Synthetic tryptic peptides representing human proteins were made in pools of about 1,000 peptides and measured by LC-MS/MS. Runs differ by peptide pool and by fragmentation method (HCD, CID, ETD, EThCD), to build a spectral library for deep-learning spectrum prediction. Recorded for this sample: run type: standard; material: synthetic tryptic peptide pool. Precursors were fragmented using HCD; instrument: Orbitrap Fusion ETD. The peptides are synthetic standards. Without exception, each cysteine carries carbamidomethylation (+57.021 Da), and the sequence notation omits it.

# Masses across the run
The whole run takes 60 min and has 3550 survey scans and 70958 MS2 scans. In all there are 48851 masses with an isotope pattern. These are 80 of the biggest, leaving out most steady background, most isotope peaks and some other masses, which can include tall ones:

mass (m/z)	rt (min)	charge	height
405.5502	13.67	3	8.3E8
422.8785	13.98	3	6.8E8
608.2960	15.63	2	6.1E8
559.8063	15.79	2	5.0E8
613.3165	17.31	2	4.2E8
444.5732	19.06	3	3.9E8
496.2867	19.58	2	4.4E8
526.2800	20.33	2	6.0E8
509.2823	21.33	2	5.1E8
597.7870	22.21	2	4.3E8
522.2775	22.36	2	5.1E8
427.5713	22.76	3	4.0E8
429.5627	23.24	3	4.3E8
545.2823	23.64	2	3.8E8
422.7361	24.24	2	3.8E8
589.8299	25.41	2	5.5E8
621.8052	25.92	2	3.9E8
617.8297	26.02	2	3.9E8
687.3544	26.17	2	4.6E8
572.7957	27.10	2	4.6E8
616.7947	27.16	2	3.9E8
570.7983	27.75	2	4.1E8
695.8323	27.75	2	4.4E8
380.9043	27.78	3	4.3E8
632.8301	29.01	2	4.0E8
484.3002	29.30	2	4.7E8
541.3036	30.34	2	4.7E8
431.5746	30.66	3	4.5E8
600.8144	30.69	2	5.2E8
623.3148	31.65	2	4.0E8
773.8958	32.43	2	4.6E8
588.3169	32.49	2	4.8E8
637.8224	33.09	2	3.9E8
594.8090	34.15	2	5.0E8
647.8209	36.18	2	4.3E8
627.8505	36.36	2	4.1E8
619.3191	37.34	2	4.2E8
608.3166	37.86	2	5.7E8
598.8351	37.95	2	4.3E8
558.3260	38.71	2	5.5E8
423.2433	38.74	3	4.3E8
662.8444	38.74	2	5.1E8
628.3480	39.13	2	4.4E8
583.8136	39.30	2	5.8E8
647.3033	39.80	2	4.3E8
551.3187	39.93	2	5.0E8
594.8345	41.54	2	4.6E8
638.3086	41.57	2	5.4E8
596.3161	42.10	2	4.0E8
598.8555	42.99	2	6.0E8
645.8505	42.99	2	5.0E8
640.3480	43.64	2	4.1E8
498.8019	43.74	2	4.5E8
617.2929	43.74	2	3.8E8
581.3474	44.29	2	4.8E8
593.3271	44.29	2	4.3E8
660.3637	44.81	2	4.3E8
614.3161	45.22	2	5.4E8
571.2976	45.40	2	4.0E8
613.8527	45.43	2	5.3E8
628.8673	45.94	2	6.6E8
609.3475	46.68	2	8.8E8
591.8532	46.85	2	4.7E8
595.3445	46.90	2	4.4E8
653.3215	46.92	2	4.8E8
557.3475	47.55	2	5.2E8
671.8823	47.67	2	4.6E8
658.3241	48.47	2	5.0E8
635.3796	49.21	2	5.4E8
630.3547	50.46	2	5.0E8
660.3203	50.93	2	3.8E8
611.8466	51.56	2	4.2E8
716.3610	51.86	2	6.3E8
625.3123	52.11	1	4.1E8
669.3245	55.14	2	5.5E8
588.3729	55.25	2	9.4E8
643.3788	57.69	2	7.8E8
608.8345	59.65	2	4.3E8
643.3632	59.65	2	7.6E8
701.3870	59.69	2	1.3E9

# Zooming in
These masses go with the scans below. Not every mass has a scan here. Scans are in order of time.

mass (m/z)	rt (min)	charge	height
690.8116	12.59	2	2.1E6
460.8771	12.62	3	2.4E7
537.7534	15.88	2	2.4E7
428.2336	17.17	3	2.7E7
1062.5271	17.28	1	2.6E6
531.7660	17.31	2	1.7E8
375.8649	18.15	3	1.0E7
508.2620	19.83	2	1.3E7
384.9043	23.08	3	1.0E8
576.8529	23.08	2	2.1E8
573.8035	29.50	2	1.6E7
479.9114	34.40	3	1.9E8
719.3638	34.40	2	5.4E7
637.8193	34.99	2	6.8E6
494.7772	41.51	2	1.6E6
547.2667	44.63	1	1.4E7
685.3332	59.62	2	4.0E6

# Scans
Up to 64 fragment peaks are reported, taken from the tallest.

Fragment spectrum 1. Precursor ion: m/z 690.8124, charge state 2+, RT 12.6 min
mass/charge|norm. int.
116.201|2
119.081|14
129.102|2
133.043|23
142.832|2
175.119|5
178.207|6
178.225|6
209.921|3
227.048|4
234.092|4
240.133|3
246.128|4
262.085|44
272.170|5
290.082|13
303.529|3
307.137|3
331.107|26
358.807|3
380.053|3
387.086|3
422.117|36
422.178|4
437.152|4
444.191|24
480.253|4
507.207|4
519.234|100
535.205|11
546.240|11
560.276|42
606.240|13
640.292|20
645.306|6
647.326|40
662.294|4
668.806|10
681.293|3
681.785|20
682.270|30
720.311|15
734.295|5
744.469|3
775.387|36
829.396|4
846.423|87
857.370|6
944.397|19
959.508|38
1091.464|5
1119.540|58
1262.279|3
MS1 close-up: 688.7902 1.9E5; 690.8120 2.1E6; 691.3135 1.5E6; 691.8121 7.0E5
Annotated peaks: y1 175.119, y3 422.178, y4 519.234, y5 647.326, y6 775.387, y7 846.423, y8 959.508, y8++ 480.253, y9 1119.540, y9++ 560.276, y10++ 640.292, b2 262.085, b3 422.117, b4 535.205, b5 606.240, b6 734.295, y7-NH3 829.396, a2 234.092, a4 507.207, imm C(cam) 133.043
Peptide call: TCCIAQKPSCR - high

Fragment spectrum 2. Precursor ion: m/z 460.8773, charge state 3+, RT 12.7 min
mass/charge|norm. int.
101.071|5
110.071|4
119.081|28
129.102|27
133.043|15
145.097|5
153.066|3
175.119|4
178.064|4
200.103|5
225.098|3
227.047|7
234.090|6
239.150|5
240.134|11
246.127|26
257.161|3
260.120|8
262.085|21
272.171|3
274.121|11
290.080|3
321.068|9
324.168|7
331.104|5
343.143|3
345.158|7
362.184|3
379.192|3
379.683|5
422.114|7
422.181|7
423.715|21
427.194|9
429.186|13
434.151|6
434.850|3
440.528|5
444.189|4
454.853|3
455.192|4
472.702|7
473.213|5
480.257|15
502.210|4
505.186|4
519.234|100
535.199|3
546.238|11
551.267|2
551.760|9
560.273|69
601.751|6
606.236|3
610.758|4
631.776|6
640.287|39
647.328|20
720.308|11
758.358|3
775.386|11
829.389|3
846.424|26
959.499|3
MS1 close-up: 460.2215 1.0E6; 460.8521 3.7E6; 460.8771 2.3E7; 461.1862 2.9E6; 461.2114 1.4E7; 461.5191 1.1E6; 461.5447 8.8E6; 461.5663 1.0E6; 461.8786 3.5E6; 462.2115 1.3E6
Same neutral mass as scan 1, in a different charge state and at about the same time. Shared peaks include scan 1's y4, y5, y6, y7, y8, y8++, y9++ and y10++.
Annotated peaks: y1 175.119, y3 422.181, y4 519.234, y4++ 260.120, y5 647.328, y5++ 324.168, y6 775.386, y7 846.424, y7++ 423.715, y8 959.499, y8++ 480.257, y9++ 560.273, y10++ 640.287, y10+++ 427.194, b2 262.085, b3 422.114, b4 535.199, b5 606.236, y4-NH3 502.210, y6-NH3 758.358, y6-H2O++ 379.192, y6-NH3++ 379.683, y7-NH3 829.389, y9-H2O++ 551.267, y9-NH3++ 551.760, y10-NH3++ 631.776, a2 234.090, int. AQ 200.103, int. CI-CO 246.127, int. QK 257.161, int. CI 274.121, int. CC 321.068, int. CIA 345.158, int. CCI 434.151, int. CIAQ 473.213, int. CCIA 505.186, imm Q 101.071, imm C(cam) 133.043
Peptide call: TCCIAQKPSCR - high

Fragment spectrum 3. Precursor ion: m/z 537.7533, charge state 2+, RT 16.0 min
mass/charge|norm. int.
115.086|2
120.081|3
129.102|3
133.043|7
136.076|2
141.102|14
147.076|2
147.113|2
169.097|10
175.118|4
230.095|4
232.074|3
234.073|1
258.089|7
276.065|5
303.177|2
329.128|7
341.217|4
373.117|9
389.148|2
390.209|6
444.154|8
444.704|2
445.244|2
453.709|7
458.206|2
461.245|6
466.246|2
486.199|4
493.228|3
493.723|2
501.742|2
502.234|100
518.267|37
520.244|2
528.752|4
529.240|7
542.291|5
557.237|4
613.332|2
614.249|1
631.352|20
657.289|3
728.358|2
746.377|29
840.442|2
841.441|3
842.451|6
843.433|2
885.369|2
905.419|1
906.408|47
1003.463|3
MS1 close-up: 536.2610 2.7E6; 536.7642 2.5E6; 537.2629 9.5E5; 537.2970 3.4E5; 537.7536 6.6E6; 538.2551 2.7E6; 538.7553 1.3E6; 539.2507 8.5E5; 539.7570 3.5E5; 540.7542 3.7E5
Annotated peaks: y1 175.118, y2 303.177, y3 390.209, y4 461.245, y5 518.267, y6 631.352, y7 746.377, y8 906.408, y8++ 453.709, y9 1003.463, y9++ 502.234, b2 169.097, b3 329.128, b4 444.154, b5 557.237, y8-H2O++ 444.704, y9-H2O++ 493.228, y9-NH3++ 493.723, a2 141.102, p-H2O++ 528.752, p-NH3++ 529.240, int. PC-CO 230.095, int. PC 258.089, int. CD 276.065, int. PCD 373.117, int. CDL 389.148, int. PCDL 486.199, imm C(cam) 133.043
Peptide call: APCDLGASQR - high

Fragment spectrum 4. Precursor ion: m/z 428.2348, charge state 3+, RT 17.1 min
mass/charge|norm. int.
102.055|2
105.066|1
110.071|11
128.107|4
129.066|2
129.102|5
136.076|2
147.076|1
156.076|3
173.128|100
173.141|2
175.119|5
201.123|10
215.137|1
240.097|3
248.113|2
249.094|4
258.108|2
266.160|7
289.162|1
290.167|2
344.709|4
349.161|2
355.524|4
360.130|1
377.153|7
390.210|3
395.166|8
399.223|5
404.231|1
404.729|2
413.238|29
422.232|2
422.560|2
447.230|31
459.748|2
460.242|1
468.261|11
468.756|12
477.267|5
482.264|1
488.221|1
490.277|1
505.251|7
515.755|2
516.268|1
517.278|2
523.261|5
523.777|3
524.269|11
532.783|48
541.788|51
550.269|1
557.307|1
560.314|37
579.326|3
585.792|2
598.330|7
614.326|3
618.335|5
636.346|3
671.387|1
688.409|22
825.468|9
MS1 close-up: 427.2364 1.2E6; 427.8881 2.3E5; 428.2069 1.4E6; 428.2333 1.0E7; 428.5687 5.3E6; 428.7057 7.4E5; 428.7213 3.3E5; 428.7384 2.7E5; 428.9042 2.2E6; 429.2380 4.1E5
Annotated peaks: y1 175.119, y2 289.162, y3 390.210, y4 447.230, y5 560.314, y6 688.409, y6++ 344.709, y7 825.468, y7++ 413.238, y8++ 477.267, y9++ 541.788, y10++ 598.330, y10+++ 399.223, b2 201.123, y6-NH3 671.387, y7-H2O++ 404.231, y7-NH3++ 404.729, y8-H2O++ 468.261, y8-NH3++ 468.756, y9-H2O++ 532.783, a2 173.128, p-H2O+++ 422.232, p-NH3+++ 422.560, int. EQ-H2O 240.097, int. EQ 258.108, int. HK 266.160, int. EQH-H2O 377.153, int. EQH 395.166, int. EQHK 523.261, imm E 102.055, imm H 110.071
Peptide call: SIEQHKLGTNR - high

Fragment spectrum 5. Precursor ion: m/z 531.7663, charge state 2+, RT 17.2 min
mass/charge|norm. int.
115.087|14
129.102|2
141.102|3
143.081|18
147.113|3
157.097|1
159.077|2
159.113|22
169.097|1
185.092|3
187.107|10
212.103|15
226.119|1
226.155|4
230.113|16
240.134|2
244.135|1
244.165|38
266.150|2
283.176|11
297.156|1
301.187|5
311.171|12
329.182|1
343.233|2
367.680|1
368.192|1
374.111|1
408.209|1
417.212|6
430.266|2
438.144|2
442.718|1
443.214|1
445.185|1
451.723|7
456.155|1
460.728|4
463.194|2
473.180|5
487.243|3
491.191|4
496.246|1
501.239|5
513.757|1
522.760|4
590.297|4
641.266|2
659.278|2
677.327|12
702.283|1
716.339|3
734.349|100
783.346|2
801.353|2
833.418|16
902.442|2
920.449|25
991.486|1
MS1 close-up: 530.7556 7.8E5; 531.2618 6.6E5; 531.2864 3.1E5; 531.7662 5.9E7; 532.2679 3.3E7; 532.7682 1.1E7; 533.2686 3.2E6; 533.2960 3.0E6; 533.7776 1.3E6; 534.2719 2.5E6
Annotated peaks: y1 147.113, y2 244.165, y3 343.233, y4 430.266, y5 590.297, y6 677.327, y7 734.349, y7++ 367.680, y8 833.418, y8++ 417.212, y9 920.449, y9++ 460.728, y10 991.486, y10++ 496.246, b2 143.081, b3 230.113, b4 329.182, y1-H2O 129.102, y2-H2O 226.155, y7-H2O 716.339, y8-H2O++ 408.209, y9-H2O 902.442, y9-H2O++ 451.723, y10-H2O++ 487.243, b3-H2O 212.103, b4-H2O 311.171, b5-H2O 368.192, b8-H2O 702.283, b9-H2O 801.353, a2 115.087, a4 301.187, p-H2O++ 522.760, int. VG 157.097, int. AS 159.077, int. SV-CO 159.113, int. SV-H2O 169.097, int. SV 187.107
Peptide call: AASVGSCSVPK - high

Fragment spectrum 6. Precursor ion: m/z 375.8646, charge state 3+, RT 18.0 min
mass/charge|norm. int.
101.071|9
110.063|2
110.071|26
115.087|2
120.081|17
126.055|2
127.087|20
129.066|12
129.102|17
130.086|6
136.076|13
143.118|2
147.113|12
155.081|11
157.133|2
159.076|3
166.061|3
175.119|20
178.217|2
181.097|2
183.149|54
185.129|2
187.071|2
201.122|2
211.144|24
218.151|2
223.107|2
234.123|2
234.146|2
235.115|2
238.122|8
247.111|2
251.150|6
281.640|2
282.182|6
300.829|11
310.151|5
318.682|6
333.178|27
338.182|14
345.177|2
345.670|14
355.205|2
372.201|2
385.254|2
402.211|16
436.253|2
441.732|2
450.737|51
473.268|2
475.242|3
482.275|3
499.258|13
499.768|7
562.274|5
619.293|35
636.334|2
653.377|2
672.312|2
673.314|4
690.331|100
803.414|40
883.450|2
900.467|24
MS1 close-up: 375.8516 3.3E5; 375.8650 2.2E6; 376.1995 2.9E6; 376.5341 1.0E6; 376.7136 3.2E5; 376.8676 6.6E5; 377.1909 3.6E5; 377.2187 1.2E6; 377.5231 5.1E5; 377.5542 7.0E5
Annotated peaks: y1 175.119, y2 338.182, y3 475.242, y3++ 238.122, y4 562.274, y4++ 281.640, y5 619.293, y5++ 310.151, y6 690.331, y6++ 345.670, y7 803.414, y7++ 402.211, y8 900.467, y8++ 450.737, y8+++ 300.829, y9++ 499.258, y9+++ 333.178, b2 129.066, b5 436.253, y6-H2O 672.312, y8-NH3 883.450, y8-H2O++ 441.732, a2 101.071, int. GP-CO 127.087, int. GP 155.081, int. LA-CO 157.133, int. PL-CO 183.149, int. LA 185.129, int. PL 211.144, int. PLA 282.182, imm H 110.071, imm Y 136.076, y9++ iso1 499.768
Peptide call: AGPPLAGSHYR - high

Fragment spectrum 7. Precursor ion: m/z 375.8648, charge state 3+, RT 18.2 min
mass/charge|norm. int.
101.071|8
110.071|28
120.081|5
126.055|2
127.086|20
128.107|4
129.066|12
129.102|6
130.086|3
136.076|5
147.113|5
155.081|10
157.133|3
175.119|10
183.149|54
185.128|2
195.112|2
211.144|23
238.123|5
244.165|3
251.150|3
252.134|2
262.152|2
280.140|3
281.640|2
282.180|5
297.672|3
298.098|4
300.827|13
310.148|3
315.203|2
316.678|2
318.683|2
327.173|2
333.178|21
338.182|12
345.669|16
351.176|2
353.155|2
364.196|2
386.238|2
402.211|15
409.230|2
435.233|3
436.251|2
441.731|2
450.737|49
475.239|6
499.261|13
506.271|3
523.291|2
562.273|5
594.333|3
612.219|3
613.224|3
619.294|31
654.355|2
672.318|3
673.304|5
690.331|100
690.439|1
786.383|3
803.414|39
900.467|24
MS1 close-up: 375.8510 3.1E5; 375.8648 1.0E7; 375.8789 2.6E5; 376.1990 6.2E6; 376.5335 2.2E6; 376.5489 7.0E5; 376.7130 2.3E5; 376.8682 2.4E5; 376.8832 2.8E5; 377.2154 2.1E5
The same precursor as scan 6 and at about the same time. Shared peaks include that scan's y6++, y7, y7++, y8, y8++, y8+++, y9++ and y9+++.
Annotated peaks: y1 175.119, y2 338.182, y3 475.239, y3++ 238.123, y4 562.273, y4++ 281.640, y5 619.294, y5++ 310.148, y6 690.331, y6++ 345.669, y7 803.414, y7++ 402.211, y8 900.467, y8++ 450.737, y8+++ 300.827, y9++ 499.261, y9+++ 333.178, b2 129.066, b5 436.251, y6-H2O 672.318, y6-NH3 673.304, y7-NH3 786.383, y8-H2O++ 441.731, a2 101.071, int. GP-CO 127.086, int. GP 155.081, int. LA-CO 157.133, int. PL-CO 183.149, int. LA 185.128, int. PP 195.112, int. PL 211.144, int. GPP 252.134, int. PLA 282.180, int. AGSH 353.155, int. PPLAGS 523.291, imm H 110.071, imm Y 136.076
Peptide call: AGPPLAGSHYR - high

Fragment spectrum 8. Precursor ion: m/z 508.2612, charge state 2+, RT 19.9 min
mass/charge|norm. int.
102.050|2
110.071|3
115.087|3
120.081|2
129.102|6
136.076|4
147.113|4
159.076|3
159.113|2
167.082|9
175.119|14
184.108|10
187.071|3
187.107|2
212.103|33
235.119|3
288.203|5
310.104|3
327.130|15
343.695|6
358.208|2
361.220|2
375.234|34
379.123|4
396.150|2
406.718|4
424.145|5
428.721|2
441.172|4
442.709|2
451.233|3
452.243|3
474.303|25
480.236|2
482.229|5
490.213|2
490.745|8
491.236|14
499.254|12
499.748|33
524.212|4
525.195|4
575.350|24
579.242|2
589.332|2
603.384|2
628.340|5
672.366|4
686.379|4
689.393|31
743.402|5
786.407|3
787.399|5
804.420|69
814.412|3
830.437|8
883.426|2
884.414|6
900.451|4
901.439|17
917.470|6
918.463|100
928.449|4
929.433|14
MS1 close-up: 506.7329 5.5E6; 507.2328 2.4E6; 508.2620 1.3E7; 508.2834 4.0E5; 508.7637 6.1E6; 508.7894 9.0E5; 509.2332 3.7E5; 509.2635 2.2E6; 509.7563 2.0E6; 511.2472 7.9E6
Annotated peaks: y1 175.119, y2 288.203, y3 375.234, y4 474.303, y5 575.350, y6 689.393, y7 804.420, y8 918.463, b2 212.103, b3 327.130, b4 441.172, y3-NH3 358.208, y6-NH3 672.366, y7-H2O 786.407, y7-NH3 787.399, y8-H2O 900.451, y8-NH3 901.439, b3-NH3 310.104, b4-NH3 424.145, b5-H2O 524.212, b5-NH3 525.195, a2 184.108, p-H2O++ 499.254, p-NH3++ 499.748, int. VS-CO 159.113, int. VS 187.107
Peptide call: PNDNTVSLR - high

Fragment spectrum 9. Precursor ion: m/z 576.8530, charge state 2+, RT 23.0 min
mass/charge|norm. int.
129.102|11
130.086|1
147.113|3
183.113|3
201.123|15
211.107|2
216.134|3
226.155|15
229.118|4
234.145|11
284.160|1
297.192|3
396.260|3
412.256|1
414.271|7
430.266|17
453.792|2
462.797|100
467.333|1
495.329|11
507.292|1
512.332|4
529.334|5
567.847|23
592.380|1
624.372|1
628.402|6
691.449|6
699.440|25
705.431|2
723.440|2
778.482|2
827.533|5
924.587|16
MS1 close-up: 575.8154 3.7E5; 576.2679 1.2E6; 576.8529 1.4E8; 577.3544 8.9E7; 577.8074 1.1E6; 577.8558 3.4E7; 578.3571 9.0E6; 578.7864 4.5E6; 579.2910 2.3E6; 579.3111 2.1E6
Annotated peaks: y1 147.113, y2 234.145, y4 430.266, y5 529.334, y6 628.402, y7 699.440, y8 827.533, y8++ 414.271, y9 924.587, y9++ 462.797, y10++ 512.332, b2 229.118, b6 624.372, b7 723.440, y1-H2O 129.102, y1-NH3 130.086, y2-H2O 216.134, y4-H2O 412.256, y9-H2O++ 453.792, b2-H2O 211.107, b5-H2O 507.292, b7-H2O 705.431, a2 201.123, p-H2O++ 567.847, int. PK 226.155, int. PVS 284.160, int. PKA 297.192, int. VPKA 396.260, int. PKAVV 495.329, int. PKAVVP 592.380
Peptide call: EVPKAVVPVSK - high

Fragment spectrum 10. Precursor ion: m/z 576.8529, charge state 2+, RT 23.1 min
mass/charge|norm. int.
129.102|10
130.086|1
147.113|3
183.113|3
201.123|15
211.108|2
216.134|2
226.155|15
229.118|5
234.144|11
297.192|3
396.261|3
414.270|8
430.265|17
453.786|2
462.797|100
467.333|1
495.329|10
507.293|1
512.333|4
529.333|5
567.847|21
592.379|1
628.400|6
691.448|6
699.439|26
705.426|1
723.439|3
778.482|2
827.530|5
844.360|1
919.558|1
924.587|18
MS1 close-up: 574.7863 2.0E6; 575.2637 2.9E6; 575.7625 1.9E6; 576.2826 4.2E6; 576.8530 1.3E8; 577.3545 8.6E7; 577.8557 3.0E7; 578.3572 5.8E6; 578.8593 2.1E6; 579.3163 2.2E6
The same precursor as scan 9 and at about the same time. The peaks in common include that scan's y5, y6, y7, y8, y8++, y9, y9++ and y10++.
Annotated peaks: y1 147.113, y2 234.144, y4 430.265, y5 529.333, y6 628.400, y7 699.439, y8 827.530, y8++ 414.270, y9 924.587, y9++ 462.797, y10++ 512.333, b2 229.118, b7 723.439, b9 919.558, y1-H2O 129.102, y1-NH3 130.086, y2-H2O 216.134, b2-H2O 211.108, b5-H2O 507.293, b7-H2O 705.426, a2 201.123, p-H2O++ 567.847, int. PK 226.155, int. PKA 297.192, int. VPKA 396.261, int. PKAVV 495.329, int. PKAVVP 592.379
Peptide call: EVPKAVVPVSK - high

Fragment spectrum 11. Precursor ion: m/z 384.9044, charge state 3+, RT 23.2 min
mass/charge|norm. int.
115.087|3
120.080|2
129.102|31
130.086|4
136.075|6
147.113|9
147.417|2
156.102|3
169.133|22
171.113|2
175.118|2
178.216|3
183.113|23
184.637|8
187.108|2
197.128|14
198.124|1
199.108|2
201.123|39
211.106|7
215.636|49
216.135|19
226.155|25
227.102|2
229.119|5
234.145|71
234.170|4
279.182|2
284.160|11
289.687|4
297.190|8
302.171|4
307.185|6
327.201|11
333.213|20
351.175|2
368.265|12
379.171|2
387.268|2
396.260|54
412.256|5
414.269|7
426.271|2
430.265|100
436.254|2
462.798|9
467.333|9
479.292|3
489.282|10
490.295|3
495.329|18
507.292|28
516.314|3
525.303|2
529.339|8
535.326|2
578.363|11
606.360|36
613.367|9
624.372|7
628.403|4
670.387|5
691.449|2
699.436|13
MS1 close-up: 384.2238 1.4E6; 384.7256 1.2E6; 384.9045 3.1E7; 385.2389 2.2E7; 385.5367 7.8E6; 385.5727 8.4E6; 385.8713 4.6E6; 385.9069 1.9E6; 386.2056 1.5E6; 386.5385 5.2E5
The same neutral mass as scan 9, at another charge and at about the same time. The peaks in common include scan 9's y1, y2, y4, y5, y6, y7, y8++ and y9++.
Annotated peaks: y1 147.113, y2 234.145, y3 333.213, y4 430.265, y4++ 215.636, y5 529.339, y6 628.403, y7 699.436, y8++ 414.269, y9++ 462.798, b2 229.119, b5 525.303, b6 624.372, y1-H2O 129.102, y1-NH3 130.086, y2-H2O 216.135, y4-H2O 412.256, b2-H2O 211.106, b4-H2O 436.254, b5-H2O 507.292, b6-H2O 606.360, a2 201.123, int. VP-CO 169.133, int. AV 171.113, int. VS 187.108, int. VP 197.128, int. PK 226.155, int. PVS 284.160, int. PKA 297.190, int. VPKA 396.260, int. PKAVV 495.329
Peptide call: EVPKAVVPVSK - high

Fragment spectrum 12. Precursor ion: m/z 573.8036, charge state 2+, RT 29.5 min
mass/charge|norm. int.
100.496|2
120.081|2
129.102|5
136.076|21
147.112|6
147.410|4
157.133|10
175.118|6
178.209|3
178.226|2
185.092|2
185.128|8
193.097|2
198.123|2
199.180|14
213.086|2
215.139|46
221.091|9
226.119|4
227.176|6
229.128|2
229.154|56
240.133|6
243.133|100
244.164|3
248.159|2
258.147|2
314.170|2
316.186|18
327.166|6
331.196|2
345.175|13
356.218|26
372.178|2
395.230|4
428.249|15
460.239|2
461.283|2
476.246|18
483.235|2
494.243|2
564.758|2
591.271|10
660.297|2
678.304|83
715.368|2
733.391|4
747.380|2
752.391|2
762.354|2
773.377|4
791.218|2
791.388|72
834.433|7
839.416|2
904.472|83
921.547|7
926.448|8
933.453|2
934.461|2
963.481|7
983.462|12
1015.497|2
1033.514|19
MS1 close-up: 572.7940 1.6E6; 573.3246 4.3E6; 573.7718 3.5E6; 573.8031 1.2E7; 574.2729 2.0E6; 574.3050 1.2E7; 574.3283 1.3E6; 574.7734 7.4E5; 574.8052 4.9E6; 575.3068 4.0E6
Annotated peaks: none made
Peptide call: not identified

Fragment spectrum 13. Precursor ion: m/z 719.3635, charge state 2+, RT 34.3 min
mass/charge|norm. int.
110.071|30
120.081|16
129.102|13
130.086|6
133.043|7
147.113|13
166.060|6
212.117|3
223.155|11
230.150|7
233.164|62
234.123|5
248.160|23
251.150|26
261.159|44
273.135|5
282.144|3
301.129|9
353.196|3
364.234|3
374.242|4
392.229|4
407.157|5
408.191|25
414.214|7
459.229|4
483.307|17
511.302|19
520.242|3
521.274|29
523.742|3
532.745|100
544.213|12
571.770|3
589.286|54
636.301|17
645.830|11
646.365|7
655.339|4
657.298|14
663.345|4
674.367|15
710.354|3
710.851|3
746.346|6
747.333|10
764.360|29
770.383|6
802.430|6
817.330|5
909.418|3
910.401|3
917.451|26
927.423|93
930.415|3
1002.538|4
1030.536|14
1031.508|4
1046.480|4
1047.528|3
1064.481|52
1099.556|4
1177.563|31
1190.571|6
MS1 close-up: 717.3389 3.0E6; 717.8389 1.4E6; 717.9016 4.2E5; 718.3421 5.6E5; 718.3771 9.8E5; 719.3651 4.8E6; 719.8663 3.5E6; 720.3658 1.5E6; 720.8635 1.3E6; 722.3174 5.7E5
Annotated peaks: y1 147.113, y2 248.160, y3 408.191, y4 521.274, y5 636.301, y6 764.360, y7 927.423, y8 1064.481, y8++ 532.745, y9 1177.563, y9++ 589.286, y10++ 645.830, b2 261.159, b3 374.242, b4 511.302, b5 674.367, b6 802.430, b7 917.451, b7++ 459.229, b8 1030.536, b9 1190.571, y1-H2O 129.102, y1-NH3 130.086, y2-H2O 230.150, y6-H2O 746.346, y6-NH3 747.333, y7-H2O 909.418, y7-NH3 910.401, y8-H2O 1046.480, y8-H2O++ 523.742, a2 233.164, a4 483.307, a5 646.365, a8 1002.538, p-H2O++ 710.354, p-NH3++ 710.851, int. LH-CO 223.155, int. LH 251.150, int. HY-CO 273.135, int. HY 301.129, int. ILH 364.234, int. YQD 407.157, int. LHY 414.214, int. YQDL 520.242, int. HYQD 544.213, imm H 110.071, imm F 120.081, imm C(cam) 133.043
Peptide call: FILHYQDLCTK - high

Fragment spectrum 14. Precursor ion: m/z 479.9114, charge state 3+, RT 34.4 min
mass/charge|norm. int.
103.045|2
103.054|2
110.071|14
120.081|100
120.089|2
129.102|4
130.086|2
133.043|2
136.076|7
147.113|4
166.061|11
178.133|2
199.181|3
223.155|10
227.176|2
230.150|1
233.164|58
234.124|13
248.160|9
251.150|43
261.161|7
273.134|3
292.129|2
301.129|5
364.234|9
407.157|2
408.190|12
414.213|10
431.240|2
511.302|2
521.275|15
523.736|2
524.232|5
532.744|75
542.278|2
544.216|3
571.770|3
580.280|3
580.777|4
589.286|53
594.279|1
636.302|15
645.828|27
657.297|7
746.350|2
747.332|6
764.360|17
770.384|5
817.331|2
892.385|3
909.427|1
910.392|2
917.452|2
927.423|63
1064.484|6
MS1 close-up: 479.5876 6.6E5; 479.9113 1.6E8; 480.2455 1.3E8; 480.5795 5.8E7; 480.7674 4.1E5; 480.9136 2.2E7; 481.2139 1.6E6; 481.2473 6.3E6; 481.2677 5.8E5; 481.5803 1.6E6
Same neutral mass as scan 13, in a different charge state and at about the same time. Recurring here: that scan's y4, y5, y6, y7, y8, y8++, y9++ and y10++.
Annotated peaks: y1 147.113, y2 248.160, y3 408.190, y4 521.275, y5 636.302, y6 764.360, y7 927.423, y8 1064.484, y8++ 532.744, y9++ 589.286, y10++ 645.828, b2 261.161, b4 511.302, b7 917.452, y1-H2O 129.102, y1-NH3 130.086, y2-H2O 230.150, y6-H2O 746.350, y6-NH3 747.332, y7-NH3 910.392, y8-H2O++ 523.736, y8-NH3++ 524.232, y9-H2O++ 580.280, y9-NH3++ 580.777, a2 233.164, int. IL-CO 199.181, int. LH-CO 223.155, int. IL 227.176, int. LH 251.150, int. HY-CO 273.134, int. YQ 292.129, int. HY 301.129, int. ILH 364.234, int. YQD 407.157, int. LHY 414.213, int. LHYQ 542.278, int. HYQD 544.216, imm H 110.071, imm F 120.081, imm C(cam) 133.043, imm Y 136.076
Peptide call: FILHYQDLCTK - high

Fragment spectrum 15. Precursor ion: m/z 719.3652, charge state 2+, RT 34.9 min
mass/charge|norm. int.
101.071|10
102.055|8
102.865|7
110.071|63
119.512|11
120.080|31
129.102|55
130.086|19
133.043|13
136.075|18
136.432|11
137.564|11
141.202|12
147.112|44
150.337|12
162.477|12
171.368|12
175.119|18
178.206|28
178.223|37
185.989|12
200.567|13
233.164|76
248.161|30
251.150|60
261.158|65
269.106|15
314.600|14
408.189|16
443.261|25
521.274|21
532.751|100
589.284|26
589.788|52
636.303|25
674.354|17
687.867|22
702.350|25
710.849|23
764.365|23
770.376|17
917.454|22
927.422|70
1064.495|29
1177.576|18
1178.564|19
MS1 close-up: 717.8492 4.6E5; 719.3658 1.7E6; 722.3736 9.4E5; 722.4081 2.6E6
Same precursor as scan 13. Shared peaks include scan 13's y4, y5, y6, y7, y8, y8++, y9 and y9++.
Annotated peaks: y1 147.112, y2 248.161, y3 408.189, y4 521.274, y5 636.303, y6 764.365, y7 927.422, y8 1064.495, y8++ 532.751, y9 1177.576, y9++ 589.284, b2 261.158, b5 674.354, b7 917.454, y1-H2O 129.102, y1-NH3 130.086, a2 233.164, p-NH3++ 710.849, int. LH 251.150, imm Q 101.071, imm H 110.071, imm F 120.080, imm C(cam) 133.043, imm Y 136.075, y9 iso1 1178.564
Peptide call: FILHYQDLCTK - high

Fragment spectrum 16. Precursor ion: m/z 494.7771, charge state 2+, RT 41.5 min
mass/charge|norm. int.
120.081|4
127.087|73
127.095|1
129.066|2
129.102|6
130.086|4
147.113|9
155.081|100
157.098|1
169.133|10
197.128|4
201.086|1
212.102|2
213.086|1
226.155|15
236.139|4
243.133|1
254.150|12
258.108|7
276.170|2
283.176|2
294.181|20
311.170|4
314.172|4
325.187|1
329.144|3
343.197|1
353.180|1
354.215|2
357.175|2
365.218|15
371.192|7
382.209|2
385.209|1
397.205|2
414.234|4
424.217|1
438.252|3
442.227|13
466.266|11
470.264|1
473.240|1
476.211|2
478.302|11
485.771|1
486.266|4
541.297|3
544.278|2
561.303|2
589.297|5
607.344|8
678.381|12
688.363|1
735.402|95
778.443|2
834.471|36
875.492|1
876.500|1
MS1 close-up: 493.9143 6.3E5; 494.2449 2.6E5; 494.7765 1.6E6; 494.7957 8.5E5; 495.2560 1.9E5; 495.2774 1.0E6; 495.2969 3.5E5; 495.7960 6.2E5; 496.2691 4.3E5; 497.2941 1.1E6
Annotated peaks: y1 147.113, y2 294.181, y3 365.218, y4 478.302, y5 607.344, y6 678.381, y7 735.402, y8 834.471, y9++ 466.266, b2 155.081, b3 254.150, b4 311.170, b5 382.209, y1-H2O 129.102, y1-NH3 130.086, y2-H2O 276.170, b3-H2O 236.139, a2 127.087, a3 226.155, a4 283.176, a5 354.215, p-H2O++ 485.771, p-NH3++ 486.266, int. GA 129.066, int. VG 157.098, int. PV-CO 169.133, int. PV 197.128, int. AE 201.086, int. EL 243.133, int. GAE 258.108, int. AEL 314.172, int. PVGA 325.187, int. VGAE 357.175, int. GAEL 371.192, int. AELA 385.209, imm F 120.081
Peptide call: GPVGAELAFK - high

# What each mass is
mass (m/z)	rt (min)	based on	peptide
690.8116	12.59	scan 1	TCCIAQKPSCR
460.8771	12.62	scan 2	TCCIAQKPSCR
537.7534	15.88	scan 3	APCDLGASQR
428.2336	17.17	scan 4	SIEQHKLGTNR
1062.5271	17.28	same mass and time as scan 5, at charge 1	AASVGSCSVPK
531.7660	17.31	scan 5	AASVGSCSVPK
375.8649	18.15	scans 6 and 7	AGPPLAGSHYR
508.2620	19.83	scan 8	PNDNTVSLR
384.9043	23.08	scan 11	EVPKAVVPVSK
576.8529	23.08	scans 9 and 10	EVPKAVVPVSK
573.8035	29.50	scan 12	unknown
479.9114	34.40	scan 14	FILHYQDLCTK
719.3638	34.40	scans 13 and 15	FILHYQDLCTK
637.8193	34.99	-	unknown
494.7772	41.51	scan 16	GPVGAELAFK
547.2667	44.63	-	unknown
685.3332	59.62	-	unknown